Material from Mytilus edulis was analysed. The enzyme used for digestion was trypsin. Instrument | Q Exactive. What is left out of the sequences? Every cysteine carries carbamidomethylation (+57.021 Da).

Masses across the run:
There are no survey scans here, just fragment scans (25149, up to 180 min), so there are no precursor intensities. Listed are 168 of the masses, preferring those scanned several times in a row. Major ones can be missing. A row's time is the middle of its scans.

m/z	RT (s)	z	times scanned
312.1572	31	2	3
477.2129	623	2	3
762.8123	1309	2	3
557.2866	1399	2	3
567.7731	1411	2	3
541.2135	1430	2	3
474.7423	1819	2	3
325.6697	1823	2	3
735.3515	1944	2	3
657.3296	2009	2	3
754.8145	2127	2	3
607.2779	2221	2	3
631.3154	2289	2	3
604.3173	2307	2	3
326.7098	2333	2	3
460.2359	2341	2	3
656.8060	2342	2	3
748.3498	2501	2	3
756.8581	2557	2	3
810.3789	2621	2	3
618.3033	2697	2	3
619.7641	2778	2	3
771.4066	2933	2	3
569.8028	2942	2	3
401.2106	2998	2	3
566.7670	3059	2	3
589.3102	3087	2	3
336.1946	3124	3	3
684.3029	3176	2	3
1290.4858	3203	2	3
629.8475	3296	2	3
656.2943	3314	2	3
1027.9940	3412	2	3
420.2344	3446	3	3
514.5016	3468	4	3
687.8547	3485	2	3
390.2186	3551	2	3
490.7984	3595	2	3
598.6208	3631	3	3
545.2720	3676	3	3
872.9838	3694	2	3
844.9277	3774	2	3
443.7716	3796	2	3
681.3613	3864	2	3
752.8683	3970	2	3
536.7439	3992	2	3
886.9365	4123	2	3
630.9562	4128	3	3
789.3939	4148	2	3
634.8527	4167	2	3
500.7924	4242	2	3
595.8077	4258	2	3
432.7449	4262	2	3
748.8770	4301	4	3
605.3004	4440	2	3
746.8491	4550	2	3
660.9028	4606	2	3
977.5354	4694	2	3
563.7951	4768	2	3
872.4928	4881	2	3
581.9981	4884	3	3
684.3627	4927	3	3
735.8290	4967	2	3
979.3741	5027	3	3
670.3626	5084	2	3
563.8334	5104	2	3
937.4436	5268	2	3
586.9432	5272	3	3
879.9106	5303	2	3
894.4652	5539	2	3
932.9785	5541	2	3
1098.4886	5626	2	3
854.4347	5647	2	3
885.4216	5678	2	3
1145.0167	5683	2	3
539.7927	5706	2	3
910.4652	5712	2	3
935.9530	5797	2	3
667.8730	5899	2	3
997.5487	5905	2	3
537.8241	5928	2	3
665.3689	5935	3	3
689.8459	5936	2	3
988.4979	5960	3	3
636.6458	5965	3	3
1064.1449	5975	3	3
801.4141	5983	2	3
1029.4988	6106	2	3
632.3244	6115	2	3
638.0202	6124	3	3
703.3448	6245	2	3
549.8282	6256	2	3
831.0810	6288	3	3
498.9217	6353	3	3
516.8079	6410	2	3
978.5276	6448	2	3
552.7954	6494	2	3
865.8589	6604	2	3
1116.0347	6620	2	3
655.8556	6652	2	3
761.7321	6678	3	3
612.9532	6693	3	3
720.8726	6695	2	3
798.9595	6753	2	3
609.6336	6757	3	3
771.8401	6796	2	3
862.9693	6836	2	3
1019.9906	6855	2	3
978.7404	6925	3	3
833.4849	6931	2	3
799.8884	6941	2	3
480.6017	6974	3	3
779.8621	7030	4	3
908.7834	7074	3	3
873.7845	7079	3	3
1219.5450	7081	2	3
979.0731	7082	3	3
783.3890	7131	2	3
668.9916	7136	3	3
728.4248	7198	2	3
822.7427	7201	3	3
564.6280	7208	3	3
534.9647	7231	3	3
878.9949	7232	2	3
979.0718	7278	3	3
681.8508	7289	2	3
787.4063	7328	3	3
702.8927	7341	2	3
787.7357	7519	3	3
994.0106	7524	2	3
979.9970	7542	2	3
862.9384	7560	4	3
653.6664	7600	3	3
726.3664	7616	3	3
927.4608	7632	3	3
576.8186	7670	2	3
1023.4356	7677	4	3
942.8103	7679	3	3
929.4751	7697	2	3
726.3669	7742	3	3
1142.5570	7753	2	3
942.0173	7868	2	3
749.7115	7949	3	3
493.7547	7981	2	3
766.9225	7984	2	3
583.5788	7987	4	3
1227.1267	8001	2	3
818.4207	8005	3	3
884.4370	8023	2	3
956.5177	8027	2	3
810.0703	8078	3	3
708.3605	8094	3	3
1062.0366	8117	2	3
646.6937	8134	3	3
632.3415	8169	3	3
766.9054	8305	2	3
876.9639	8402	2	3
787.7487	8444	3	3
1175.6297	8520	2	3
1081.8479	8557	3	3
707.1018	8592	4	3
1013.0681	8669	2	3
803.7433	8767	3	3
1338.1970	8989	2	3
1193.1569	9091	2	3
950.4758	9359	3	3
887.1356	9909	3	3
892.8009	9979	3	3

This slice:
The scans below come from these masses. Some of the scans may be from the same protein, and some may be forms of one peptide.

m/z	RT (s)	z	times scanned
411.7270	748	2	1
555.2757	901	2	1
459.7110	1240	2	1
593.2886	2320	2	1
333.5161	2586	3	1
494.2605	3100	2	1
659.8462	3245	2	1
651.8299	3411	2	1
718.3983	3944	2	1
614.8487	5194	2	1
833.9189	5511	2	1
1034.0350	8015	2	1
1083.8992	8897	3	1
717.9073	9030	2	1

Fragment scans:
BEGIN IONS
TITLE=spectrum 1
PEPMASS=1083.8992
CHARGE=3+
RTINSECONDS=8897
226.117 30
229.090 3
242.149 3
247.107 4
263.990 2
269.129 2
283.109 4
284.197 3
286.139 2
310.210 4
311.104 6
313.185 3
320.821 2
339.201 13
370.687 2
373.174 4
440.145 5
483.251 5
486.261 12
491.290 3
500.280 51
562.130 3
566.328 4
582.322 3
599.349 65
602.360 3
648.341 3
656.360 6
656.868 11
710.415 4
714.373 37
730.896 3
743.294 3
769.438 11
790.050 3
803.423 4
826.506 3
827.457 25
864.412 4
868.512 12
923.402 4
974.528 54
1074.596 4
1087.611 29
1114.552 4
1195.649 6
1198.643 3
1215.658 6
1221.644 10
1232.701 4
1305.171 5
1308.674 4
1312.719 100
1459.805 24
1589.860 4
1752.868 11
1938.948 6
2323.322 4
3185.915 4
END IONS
Fragment annotation:
- y4, 500.28
- y5, 599.35
- y6, 714.37
- y7, 827.46
- y8, 974.53
- y9, 1087.61
- y10, 1215.66
- y11, 1312.72
- y11 2+, 656.87
- y12, 1459.81
- b3, 373.17
- b4, 486.26
- b6, 656.36
- b7, 769.44
- b8, 868.51
- b11, 1195.65
- y4-NH3, 483.25
- y5-NH3, 582.32
- y10-NH3, 1198.64
- y11-NH3 2+, 648.34
- b2-H2O, 226.12
- int. NN, 229.09
- int. QL, 242.15
- int. M(+15.99)Y-CO, 283.11
- int. IGI, 284.20
- int. M(+15.99)Y, 311.10
- int. PQL, 339.20
- int. M(+15.99)YE, 440.15
First choice: DKEIGILVNNVGVM(+15.99)YEFPQLFLDVPVER
Reliability: 0.99
Lower-ranked matches: n/a
From: Hydroxysteroid dehydrogenase-like protein 1,Very-long-chain 3-oxoacyl-CoA reductase,Very-long-chain 3-oxoacyl-CoA reductase-B,Inactive hydroxysteroid dehydrogenase-like protein 1 (MEDL_39692, A0A8S3T7W0)

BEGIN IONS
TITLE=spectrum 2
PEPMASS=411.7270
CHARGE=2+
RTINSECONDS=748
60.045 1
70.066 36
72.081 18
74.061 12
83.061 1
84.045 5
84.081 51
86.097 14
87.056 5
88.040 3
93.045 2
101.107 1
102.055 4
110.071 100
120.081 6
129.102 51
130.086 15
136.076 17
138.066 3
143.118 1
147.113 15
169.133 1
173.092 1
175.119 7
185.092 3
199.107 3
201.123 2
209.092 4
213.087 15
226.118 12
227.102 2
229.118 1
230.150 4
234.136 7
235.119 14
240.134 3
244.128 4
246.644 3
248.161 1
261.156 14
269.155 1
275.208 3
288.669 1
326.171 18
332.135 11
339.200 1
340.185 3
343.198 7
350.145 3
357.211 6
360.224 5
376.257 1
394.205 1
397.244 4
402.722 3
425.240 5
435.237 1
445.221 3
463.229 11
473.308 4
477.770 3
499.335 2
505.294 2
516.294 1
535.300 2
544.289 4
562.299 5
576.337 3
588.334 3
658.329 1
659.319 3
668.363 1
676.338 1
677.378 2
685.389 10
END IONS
Fragment annotation:
- y1, 147.11
- y2, 261.16
- y3, 360.22
- y4, 473.31
- y5, 588.33
- y6, 685.39
- y6 2+, 343.20
- b2, 235.12
- b3, 350.15
- b4, 463.23
- b5, 562.30
- b6, 676.34
- y1-H2O, 129.10
- y1-NH3, 130.09
- y2-NH3, 244.13
- y6-NH3, 668.36
- b3-H2O, 332.14
- b4-H2O, 445.22
- b5-H2O, 544.29
- b6-H2O, 658.33
- b6-NH3, 659.32
- a4, 435.24
- parent-H2O 2+, 402.72
- int. PD-CO, 185.09
- int. DI-CO, 201.12
- int. PD, 213.09
- int. DI, 229.12
- int. PDI, 326.17
- int. PDIV, 425.24
- P immonium, 70.07
- V immonium, 72.08
- K-NH3 immonium, 84.08
- L/I immonium, 86.10
- N immonium, 87.06
- D immonium, 88.04
- K immonium, 101.11
- H immonium, 110.07
First choice: HPDIVNK
Reliability: 0.99
Lower-ranked matches: n/a
From: BPHL (MEDL_25246, A0A8S3RQD6)

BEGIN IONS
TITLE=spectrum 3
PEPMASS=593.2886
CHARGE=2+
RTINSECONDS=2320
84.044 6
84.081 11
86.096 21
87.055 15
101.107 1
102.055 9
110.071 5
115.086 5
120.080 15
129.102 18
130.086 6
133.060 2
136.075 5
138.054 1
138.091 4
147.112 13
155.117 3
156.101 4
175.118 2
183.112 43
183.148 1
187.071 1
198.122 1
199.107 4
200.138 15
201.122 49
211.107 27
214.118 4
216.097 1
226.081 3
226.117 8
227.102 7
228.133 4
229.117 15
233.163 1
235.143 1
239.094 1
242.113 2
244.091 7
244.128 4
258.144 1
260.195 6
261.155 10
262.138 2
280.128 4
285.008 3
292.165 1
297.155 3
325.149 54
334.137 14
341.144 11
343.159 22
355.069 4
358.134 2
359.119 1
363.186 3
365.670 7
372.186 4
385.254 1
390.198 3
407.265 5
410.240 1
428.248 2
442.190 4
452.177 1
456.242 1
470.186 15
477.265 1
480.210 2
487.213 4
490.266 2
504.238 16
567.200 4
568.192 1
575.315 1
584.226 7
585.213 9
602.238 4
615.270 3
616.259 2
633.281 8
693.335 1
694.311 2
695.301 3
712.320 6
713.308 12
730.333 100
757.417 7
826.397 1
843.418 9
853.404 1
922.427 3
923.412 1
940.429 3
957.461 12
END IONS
Fragment annotation:
- y1, 147.11
- y2, 261.16
- y3, 390.20
- y4, 504.24
- y5, 633.28
- y6, 730.33
- y6 2+, 365.67
- y7, 843.42
- y8, 957.46
- b2, 229.12
- b3, 343.16
- b4, 456.24
- y1-H2O, 129.10
- y1-NH3, 130.09
- y2-NH3, 244.13
- y3-H2O, 372.19
- y4-NH3, 487.21
- y5-H2O, 615.27
- y5-NH3, 616.26
- y6-H2O, 712.32
- y6-NH3, 713.31
- y7-NH3, 826.40
- y8-NH3, 940.43
- b2-H2O, 211.11
- b3-H2O, 325.15
- a1, 102.06
- a2, 201.12
- a4, 428.25
- int. PE-CO, 199.11
- int. NL-CO, 200.14
- int. VN, 214.12
- int. EN-CO, 216.10
- int. EN-H2O, 226.08
- int. PE, 227.10
- int. NL, 228.13
- int. EN, 244.09
- int. PEN, 341.14
- int. NEN, 358.13
- int. PENE, 470.19
- int. PENEN, 584.23
- E-H2O immonium, 84.04
- K-NH3 immonium, 84.08
- L/I immonium, 86.10
- N immonium, 87.06
- K immonium, 101.11
First choice: EVNLPENENK
Reliability: 0.99
Lower-ranked matches: n/a
From: COL6A (MEDL_61672, A0A8S3UXN4)

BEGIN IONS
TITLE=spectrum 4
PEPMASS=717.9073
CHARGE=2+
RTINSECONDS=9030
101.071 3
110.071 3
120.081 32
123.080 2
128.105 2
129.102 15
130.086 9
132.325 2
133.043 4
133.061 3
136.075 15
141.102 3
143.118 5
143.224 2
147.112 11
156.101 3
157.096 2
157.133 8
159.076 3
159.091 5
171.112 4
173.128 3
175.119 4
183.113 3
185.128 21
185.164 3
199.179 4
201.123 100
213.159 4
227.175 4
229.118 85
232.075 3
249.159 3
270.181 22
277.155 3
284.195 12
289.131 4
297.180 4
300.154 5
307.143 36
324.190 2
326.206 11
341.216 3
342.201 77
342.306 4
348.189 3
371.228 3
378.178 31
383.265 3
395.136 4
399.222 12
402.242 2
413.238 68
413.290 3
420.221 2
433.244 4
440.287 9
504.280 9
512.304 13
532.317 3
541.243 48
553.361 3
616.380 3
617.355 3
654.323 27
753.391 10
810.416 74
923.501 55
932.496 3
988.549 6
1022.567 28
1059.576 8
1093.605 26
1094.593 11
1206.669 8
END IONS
Fragment annotation:
- y1, 147.11
- y2, 307.14
- y3, 378.18
- y4, 541.24
- y5, 654.32
- y6, 753.39
- y7, 810.42
- y8, 923.50
- y9, 1022.57
- y10, 1093.61
- b2, 229.12
- b3, 342.20
- b4, 413.24
- b5, 512.30
- y1-H2O, 129.10
- y1-NH3, 130.09
- y2-H2O, 289.13
- b3-H2O, 324.19
- a2, 201.12
- int. AV-CO, 143.12
- int. GV, 157.10
- int. LA-CO, 157.13
- int. AV, 171.11
- int. LA, 185.13
- int. VI-CO, 185.16
- int. IL-CO, 199.18
- int. VI, 213.16
- int. IL, 227.18
- int. AC, 232.08
- int. LY-CO, 249.16
- int. VIG, 270.18
- int. LY, 277.16
- int. LAV, 284.20
- int. AVIG, 341.22
- int. LYA, 348.19
- int. IGVL, 383.27
- int. YAC, 395.14
- int. GVLY, 433.24
- C(cam) immonium, 133.04
- Y immonium, 136.08
First choice: DILAVIGVLYACK
Reliability: 0.99
Lower-ranked matches: n/a
From: Hydroxysteroid dehydrogenase-like protein 1,Very-long-chain 3-oxoacyl-CoA reductase,Very-long-chain 3-oxoacyl-CoA reductase-B,Inactive hydroxysteroid dehydrogenase-like protein 1 (MEDL_39692, A0A8S3T7W0)

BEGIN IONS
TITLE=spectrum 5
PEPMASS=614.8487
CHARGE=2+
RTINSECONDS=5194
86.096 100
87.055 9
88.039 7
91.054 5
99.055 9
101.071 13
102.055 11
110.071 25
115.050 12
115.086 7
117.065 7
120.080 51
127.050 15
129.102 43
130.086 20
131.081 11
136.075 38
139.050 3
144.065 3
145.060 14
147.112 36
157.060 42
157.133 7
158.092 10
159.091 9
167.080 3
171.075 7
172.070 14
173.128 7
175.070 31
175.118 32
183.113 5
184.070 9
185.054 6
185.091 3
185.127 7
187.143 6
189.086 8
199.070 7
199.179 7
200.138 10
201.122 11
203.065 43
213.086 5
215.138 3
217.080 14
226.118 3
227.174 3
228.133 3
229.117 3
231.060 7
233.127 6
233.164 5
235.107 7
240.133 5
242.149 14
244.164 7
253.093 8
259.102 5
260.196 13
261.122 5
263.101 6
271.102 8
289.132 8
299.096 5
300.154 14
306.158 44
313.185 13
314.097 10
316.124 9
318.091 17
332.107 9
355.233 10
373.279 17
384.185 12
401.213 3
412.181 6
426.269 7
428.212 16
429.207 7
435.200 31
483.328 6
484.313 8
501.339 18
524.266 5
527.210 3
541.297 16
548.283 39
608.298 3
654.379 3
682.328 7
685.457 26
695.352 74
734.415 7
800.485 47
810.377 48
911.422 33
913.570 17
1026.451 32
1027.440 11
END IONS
Fragment annotation:
- y1, 147.11
- y2, 260.20
- y3, 373.28
- y4, 501.34
- y6, 685.46
- y7, 800.49
- y8, 913.57
- b2, 145.06
- b4, 316.12
- b5, 429.21
- y1-H2O, 129.10
- y1-NH3, 130.09
- y4-H2O, 483.33
- y4-NH3, 484.31
- b2-H2O, 127.05
- b3-H2O, 184.07
- b4-NH3, 299.10
- b5-NH3, 412.18
- b6-NH3, 527.21
- a2, 117.07
- a5, 401.21
- int. SGN, 259.10
- int. LDA, 300.15
- int. AIQ, 313.19
- int. IQL, 355.23
- int. AIQL, 426.27
- int. DAIQ, 428.21
- L/I immonium, 86.10
- N immonium, 87.06
- D immonium, 88.04
- Q immonium, 101.07
First choice: GSGNLDAIQLIK
Reliability: 0.99
Lower-ranked matches: n/a
From: T-complex protein 1 subunit beta (MEDL_12090, A0A8S3QKL6)

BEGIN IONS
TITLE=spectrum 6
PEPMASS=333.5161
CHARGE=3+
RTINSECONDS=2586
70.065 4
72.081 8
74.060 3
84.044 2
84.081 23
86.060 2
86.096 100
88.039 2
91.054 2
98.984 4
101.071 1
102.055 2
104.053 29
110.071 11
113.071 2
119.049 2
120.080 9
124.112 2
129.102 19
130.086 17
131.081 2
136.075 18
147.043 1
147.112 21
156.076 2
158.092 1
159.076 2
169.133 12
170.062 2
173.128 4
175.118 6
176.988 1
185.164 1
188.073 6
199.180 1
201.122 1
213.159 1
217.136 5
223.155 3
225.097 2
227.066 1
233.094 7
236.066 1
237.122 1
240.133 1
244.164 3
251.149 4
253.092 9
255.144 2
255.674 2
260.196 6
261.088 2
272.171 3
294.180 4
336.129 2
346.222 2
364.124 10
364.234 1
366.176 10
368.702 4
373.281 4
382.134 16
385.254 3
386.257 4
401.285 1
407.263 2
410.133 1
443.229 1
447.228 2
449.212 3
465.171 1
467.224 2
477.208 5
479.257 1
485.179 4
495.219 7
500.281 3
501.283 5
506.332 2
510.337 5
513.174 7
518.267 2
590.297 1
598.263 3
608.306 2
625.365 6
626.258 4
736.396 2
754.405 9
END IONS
Fragment annotation:
- y1, 147.11
- y1 2+, 74.06
- y2, 260.20
- y3, 373.28
- y4, 510.34
- y4 2+, 255.67
- y5, 625.37
- y6, 754.41
- y7 2+, 443.23
- b5, 626.26
- y1-H2O, 129.10
- y1-NH3, 130.09
- y6-H2O, 736.40
- y6-H2O 2+, 368.70
- a2, 217.14
- a5, 598.26
- int. HI-CO, 223.16
- int. DH-CO, 225.10
- int. ME-CO, 233.09
- int. HI, 251.15
- int. DH, 253.09
- int. ME, 261.09
- int. EDH-H2O, 364.12
- int. HII, 364.23
- int. DHI, 366.18
- int. EDH, 382.13
- int. DHII, 479.26
- int. EDHI, 495.22
- int. MEDH, 513.17
- E-H2O immonium, 84.04
- K-NH3 immonium, 84.08
- L/I immonium, 86.10
- D immonium, 88.04
- E immonium, 102.06
- M immonium, 104.05
- H immonium, 110.07
First choice: IMEDHIIK
Reliability: 0.99
Lower-ranked matches: n/a
From: Tim44-like domain-containing protein (MEDL_37127, A0A8S3SUG1)

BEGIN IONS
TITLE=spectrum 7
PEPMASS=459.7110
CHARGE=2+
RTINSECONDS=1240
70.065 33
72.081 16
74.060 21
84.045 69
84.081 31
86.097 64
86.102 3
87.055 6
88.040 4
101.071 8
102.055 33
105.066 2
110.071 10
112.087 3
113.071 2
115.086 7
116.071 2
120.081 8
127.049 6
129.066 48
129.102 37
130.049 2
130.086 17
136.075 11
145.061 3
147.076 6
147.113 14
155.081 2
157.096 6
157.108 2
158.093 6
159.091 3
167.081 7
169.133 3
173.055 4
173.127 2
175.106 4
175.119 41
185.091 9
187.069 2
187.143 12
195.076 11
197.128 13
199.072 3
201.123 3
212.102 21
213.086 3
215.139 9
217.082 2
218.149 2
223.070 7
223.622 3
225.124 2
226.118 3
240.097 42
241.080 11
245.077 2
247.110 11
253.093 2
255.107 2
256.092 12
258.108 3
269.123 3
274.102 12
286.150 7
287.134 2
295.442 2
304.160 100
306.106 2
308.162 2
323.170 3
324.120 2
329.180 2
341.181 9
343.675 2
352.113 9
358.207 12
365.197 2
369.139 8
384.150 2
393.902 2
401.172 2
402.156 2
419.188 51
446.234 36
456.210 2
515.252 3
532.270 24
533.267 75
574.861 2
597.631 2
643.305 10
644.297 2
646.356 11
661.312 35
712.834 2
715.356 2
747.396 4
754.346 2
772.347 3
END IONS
Fragment annotation:
- y1, 175.12
- y2, 304.16
- y3, 419.19
- y4, 532.27
- y5, 661.31
- b2, 258.11
- y1-H2O, 157.11
- y1-NH3, 158.09
- y2-H2O, 286.15
- y2-NH3, 287.13
- y3-H2O, 401.17
- y3-NH3, 402.16
- y5-H2O, 643.31
- y6-NH3, 772.35
- b2-H2O, 240.10
- b2-NH3, 241.08
- b3-H2O, 369.14
- a1, 102.06
- E-H2O immonium, 84.05
- L/I immonium, 86.10
- D immonium, 88.04
- Q immonium, 101.07
- R-NH3 immonium, 112.09
First choice: EQELDER
Reliability: 0.99
Lower-ranked matches: n/a
From: PPM1B (MEDL_4561, A0A8S3Q2U8)

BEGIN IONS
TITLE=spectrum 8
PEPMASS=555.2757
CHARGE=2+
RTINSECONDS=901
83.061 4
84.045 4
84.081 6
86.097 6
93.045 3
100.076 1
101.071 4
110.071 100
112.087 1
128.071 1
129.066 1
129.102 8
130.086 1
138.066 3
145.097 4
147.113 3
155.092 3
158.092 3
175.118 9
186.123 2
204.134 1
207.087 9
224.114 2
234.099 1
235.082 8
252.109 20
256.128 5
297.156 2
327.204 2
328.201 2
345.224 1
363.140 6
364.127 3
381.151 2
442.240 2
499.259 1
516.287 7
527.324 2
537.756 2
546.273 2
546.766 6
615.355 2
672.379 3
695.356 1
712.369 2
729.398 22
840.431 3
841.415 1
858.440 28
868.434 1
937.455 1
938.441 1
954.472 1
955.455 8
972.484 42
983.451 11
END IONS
Fragment annotation:
- y1, 175.12
- y3, 345.22
- y5, 516.29
- y6, 615.36
- y7, 672.38
- y8, 729.40
- y9, 858.44
- y10, 972.48
- b2, 252.11
- b3, 381.15
- y1-NH3, 158.09
- y3-NH3, 328.20
- y4-NH3, 442.24
- y5-NH3, 499.26
- y8-NH3, 712.37
- y9-H2O, 840.43
- y9-NH3, 841.42
- y10-H2O, 954.47
- y10-NH3, 955.46
- b2-H2O, 234.10
- b2-NH3, 235.08
- b3-H2O, 363.14
- b3-NH3, 364.13
- a2, 224.11
- parent-H2O 2+, 546.27
- parent-NH3 2+, 546.77
- E-H2O immonium, 84.05
- L/I immonium, 86.10
- H immonium, 110.07
- R-NH3 immonium, 112.09
First choice: HNEGGVGNGLR
Reliability: 0.99
Lower-ranked matches: n/a
From: PPM1B (MEDL_4561, A0A8S3Q2U8)

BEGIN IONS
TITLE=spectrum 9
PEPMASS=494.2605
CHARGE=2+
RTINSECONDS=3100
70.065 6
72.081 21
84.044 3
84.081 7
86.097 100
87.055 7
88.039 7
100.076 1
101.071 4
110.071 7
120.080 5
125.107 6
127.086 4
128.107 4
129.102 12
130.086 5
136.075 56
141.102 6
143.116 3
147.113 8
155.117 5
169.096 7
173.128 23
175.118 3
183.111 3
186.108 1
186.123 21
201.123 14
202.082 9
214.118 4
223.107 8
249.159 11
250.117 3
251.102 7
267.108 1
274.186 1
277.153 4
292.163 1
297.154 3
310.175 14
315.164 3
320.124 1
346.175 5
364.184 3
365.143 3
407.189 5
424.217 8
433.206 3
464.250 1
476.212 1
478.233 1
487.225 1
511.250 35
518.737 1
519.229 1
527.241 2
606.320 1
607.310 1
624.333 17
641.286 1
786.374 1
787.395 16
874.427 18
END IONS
Fragment annotation:
- y1, 147.11
- y2, 310.18
- y3, 424.22
- y4, 511.25
- y5, 624.33
- y6, 787.40
- y7, 874.43
- b2, 201.12
- b3, 364.18
- y1-H2O, 129.10
- y1-NH3, 130.09
- y2-H2O, 292.16
- y3-NH3, 407.19
- y5-H2O, 606.32
- y5-NH3, 607.31
- b2-H2O, 183.11
- b3-H2O, 346.18
- a2, 173.13
- int. SN, 202.08
- int. SY-CO, 223.11
- int. YI-CO, 249.16
- int. SY, 251.10
- int. YI, 277.15
- int. ISN-H2O, 297.15
- int. ISN, 315.16
- int. SNY, 365.14
- K-NH3 immonium, 84.08
- L/I immonium, 86.10
- N immonium, 87.06
- Y immonium, 136.08
First choice: LSYISNYK
Reliability: 0.99
Lower-ranked matches: n/a
From: Hydroxysteroid dehydrogenase-like protein 1,Very-long-chain 3-oxoacyl-CoA reductase,Very-long-chain 3-oxoacyl-CoA reductase-B,Inactive hydroxysteroid dehydrogenase-like protein 1 (MEDL_39692, A0A8S3T7W0)

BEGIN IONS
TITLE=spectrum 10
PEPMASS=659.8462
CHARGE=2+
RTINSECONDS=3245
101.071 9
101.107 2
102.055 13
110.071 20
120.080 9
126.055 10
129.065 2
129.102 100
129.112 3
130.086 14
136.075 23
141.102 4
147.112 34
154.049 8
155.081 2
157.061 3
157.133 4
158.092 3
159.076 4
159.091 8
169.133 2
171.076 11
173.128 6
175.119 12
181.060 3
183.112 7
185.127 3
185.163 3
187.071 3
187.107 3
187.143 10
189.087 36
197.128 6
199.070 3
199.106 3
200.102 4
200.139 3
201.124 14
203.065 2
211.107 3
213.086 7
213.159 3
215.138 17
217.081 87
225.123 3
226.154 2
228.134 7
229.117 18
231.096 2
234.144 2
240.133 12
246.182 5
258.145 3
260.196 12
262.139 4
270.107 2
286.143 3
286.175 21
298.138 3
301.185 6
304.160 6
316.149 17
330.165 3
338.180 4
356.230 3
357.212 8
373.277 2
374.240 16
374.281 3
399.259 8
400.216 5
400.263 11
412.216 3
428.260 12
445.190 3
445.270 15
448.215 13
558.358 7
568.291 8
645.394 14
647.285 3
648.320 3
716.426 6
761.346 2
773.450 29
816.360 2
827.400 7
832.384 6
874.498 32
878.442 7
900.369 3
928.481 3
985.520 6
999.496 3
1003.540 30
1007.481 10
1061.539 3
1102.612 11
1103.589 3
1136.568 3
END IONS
Fragment annotation:
- y1, 147.11
- y2, 246.18
- y3, 374.24
- y4, 445.27
- y5, 558.36
- y6, 645.39
- y7, 716.43
- y8, 773.45
- y9, 874.50
- y10, 1003.54
- y11, 1102.61
- b2, 217.08
- b3, 316.15
- b4, 445.19
- y1-H2O, 129.10
- y1-NH3, 130.09
- y3-H2O, 356.23
- y3-NH3, 357.21
- y10-H2O, 985.52
- b2-H2O, 199.07
- b3-H2O, 298.14
- a2, 189.09
- int. VET, 330.17
- int. SLAQ, 400.22
- Q immonium, 101.07
- K immonium, 101.11
- E immonium, 102.06
First choice: SEVETGASLAQVK
Reliability: 0.99
Lower-ranked matches: n/a
From: COL6A (MEDL_61672, A0A8S3UXN4)

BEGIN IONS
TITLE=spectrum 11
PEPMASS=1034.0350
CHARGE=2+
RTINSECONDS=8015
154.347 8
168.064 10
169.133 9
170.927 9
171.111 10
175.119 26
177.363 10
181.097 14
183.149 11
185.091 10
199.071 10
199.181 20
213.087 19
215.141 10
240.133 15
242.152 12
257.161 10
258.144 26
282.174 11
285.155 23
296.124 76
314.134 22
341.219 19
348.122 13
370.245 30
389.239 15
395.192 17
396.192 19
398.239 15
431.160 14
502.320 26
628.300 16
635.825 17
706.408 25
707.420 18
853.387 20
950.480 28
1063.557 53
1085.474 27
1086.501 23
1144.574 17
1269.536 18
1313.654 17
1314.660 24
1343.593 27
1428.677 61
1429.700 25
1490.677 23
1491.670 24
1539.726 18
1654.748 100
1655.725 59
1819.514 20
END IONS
Fragment annotation:
- y3, 389.24
- y4, 502.32
- y6, 706.41
- y8, 950.48
- y9, 1063.56
- y11, 1313.65
- y12, 1428.68
- b4, 341.22
- b5, 398.24
- y2-H2O, 258.14
- y13-NH3, 1539.73
- a2, 199.18
- a5, 370.25
- int. LGGG, 285.16
- y11 M+1, 1314.66
First choice: ILGGGLQDSYLDEGFLLEK
Reliability: 0.99
Lower-ranked matches: n/a
From: T-complex protein 1 subunit beta (MEDL_12090, A0A8S3QKL6)

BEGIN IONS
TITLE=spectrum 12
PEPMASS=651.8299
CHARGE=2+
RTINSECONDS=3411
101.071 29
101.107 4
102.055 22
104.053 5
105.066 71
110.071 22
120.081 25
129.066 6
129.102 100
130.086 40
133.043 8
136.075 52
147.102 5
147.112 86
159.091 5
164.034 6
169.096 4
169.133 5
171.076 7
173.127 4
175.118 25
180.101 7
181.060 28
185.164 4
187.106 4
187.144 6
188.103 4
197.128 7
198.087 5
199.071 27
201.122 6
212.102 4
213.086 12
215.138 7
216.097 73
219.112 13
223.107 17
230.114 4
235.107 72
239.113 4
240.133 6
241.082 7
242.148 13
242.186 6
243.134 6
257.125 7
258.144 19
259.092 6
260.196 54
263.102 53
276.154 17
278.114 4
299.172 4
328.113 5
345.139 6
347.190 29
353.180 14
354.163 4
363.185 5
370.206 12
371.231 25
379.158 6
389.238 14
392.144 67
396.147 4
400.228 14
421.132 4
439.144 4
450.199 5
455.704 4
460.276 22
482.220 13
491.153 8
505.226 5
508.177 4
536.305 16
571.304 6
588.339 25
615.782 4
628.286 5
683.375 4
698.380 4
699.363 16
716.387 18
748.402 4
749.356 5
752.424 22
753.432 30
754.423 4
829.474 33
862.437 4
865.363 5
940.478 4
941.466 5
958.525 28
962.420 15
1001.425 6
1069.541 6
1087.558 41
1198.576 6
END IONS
Fragment annotation:
- y1, 147.11
- y2, 276.15
- y3, 347.19
- y4, 460.28
- y5, 588.34
- y6, 716.39
- y7, 829.47
- y8, 958.53
- y9, 1087.56
- b2, 216.10
- b3, 345.14
- y1-H2O, 129.10
- y1-NH3, 130.09
- y2-H2O, 258.14
- y5-NH3, 571.30
- y6-H2O, 698.38
- y6-NH3, 699.36
- y9-H2O, 1069.54
- y10-NH3, 1198.58
- b2-H2O, 198.09
- b2-NH3, 199.07
- b3-NH3, 328.11
- a2, 188.10
- int. LQQ, 370.21
- Q immonium, 101.07
- K immonium, 101.11
- E immonium, 102.06
First choice: SQEELQQLAEK
Reliability: 0.99
Lower-ranked matches: n/a
From: Sarcolemmal membrane-associated protein (MEDL_66426, A0A8S3VAH1)

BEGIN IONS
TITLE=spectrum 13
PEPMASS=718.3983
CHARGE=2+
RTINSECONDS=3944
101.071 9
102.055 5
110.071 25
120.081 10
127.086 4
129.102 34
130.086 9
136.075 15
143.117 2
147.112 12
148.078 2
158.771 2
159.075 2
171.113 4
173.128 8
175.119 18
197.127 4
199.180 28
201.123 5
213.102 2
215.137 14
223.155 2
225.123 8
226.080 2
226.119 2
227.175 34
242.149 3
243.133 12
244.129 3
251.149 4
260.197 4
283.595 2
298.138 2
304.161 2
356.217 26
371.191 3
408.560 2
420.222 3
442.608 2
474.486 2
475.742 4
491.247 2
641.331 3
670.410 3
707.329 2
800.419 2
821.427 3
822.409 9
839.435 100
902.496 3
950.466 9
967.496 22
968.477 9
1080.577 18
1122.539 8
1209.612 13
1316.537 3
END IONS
Fragment annotation:
- y1, 175.12
- y2, 304.16
- y5, 641.33
- y7, 839.44
- y7 2+, 420.22
- y8, 967.50
- y9, 1080.58
- y10, 1209.61
- b2, 227.18
- b3, 356.22
- y7-H2O, 821.43
- y7-NH3, 822.41
- y8-NH3, 950.47
- y8-NH3 2+, 475.74
- a2, 199.18
- int. SL-CO, 173.13
- int. SL, 201.12
- int. LE-CO, 215.14
- int. LH-CO, 223.16
- int. LE-H2O, 225.12
- int. QP, 226.12
- int. LQ, 242.15
- int. LE, 243.13
- int. LH, 251.15
- int. ELQ, 371.19
- Q immonium, 101.07
- E immonium, 102.06
- H immonium, 110.07
First choice: ILELQPTSLHER
Reliability: 0.99
Lower-ranked matches: n/a
From: Fructose-1,6-bisphosphatase isozyme 2 (MEDL_37181, A0A8S3SR05)

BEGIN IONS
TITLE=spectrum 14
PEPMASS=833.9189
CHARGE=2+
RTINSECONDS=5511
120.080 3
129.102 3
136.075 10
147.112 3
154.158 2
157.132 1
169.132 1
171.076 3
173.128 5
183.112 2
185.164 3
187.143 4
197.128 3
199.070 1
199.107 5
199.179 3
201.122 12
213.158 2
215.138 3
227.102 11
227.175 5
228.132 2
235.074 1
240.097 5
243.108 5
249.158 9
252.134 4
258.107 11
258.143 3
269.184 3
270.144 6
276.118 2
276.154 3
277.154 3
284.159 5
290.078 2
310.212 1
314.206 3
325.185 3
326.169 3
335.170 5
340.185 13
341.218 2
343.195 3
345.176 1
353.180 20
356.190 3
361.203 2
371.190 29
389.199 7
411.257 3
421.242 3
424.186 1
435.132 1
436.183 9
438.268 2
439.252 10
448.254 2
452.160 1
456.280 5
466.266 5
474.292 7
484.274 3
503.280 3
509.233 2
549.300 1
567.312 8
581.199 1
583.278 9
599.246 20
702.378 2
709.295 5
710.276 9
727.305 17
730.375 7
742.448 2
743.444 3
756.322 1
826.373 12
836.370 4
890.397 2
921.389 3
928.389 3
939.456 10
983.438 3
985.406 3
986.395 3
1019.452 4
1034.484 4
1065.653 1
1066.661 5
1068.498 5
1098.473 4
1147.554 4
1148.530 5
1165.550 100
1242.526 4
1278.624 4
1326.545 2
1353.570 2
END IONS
Fragment annotation: none
First choice: no peptide assigned

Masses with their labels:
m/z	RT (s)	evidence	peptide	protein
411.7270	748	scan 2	HPDIVNK	BPHL (A0A8S3RQD6)
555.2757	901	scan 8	HNEGGVGNGLR	PPM1B (A0A8S3Q2U8)
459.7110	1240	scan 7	EQELDER	PPM1B (A0A8S3Q2U8)
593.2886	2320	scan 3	EVNLPENENK	COL6A (A0A8S3UXN4)
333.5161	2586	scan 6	IMEDHIIK	Tim44-like domain-containing protein (A0A8S3SUG1)
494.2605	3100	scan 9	LSYISNYK	Hydroxysteroid dehydrogenase-like protein 1,Very-long-chain 3-oxoacyl-CoA reductase,Very-long-chain 3-oxoacyl-CoA reductase-B,Inactive hydroxysteroid dehydrogenase-like protein 1 (A0A8S3T7W0)
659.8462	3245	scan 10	SEVETGASLAQVK	COL6A (A0A8S3UXN4)
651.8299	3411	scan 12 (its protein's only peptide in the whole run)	SQEELQQLAEK	Sarcolemmal membrane-associated protein (A0A8S3VAH1) (rests on one peptide)
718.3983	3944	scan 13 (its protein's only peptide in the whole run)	ILELQPTSLHER	Fructose-1,6-bisphosphatase isozyme 2 (A0A8S3SR05) (rests on one peptide)
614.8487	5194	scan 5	GSGNLDAIQLIK	T-complex protein 1 subunit beta (A0A8S3QKL6)
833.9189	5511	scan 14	unassigned	-
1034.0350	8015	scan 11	ILGGGLQDSYLDEGFLLEK	T-complex protein 1 subunit beta (A0A8S3QKL6)
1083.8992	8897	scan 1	DKEIGILVNNVGVM(+15.99)YEFPQLFLDVPVER	Hydroxysteroid dehydrogenase-like protein 1,Very-long-chain 3-oxoacyl-CoA reductase,Very-long-chain 3-oxoacyl-CoA reductase-B,Inactive hydroxysteroid dehydrogenase-like protein 1 (A0A8S3T7W0)
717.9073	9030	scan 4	DILAVIGVLYACK	Hydroxysteroid dehydrogenase-like protein 1,Very-long-chain 3-oxoacyl-CoA reductase,Very-long-chain 3-oxoacyl-CoA reductase-B,Inactive hydroxysteroid dehydrogenase-like protein 1 (A0A8S3T7W0)

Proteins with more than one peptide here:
- Scans 1, 4 and 9: 3 peptides of Hydroxysteroid dehydrogenase-like protein 1,Very-long-chain 3-oxoacyl-CoA reductase,Very-long-chain 3-oxoacyl-CoA reductase-B,Inactive hydroxysteroid dehydrogenase-like protein 1 (MEDL_39692, A0A8S3T7W0). These scans cover residues 23-35, 56-63 and 142-169 of its 386 residues.
- Scans 3 and 10: 2 peptides of COL6A (MEDL_61672, A0A8S3UXN4). These scans cover residues 323-335 and 368-377 of its 2657 residues.
- Scans 5 and 11: 2 peptides of T-complex protein 1 subunit beta (MEDL_12090, A0A8S3QKL6). These scans cover residues 201-231 of its 642 residues.
- Scans 7 and 8: 2 peptides of PPM1B (MEDL_4561, A0A8S3Q2U8). These scans cover residues 13-23 and 312-318 of its 383 residues.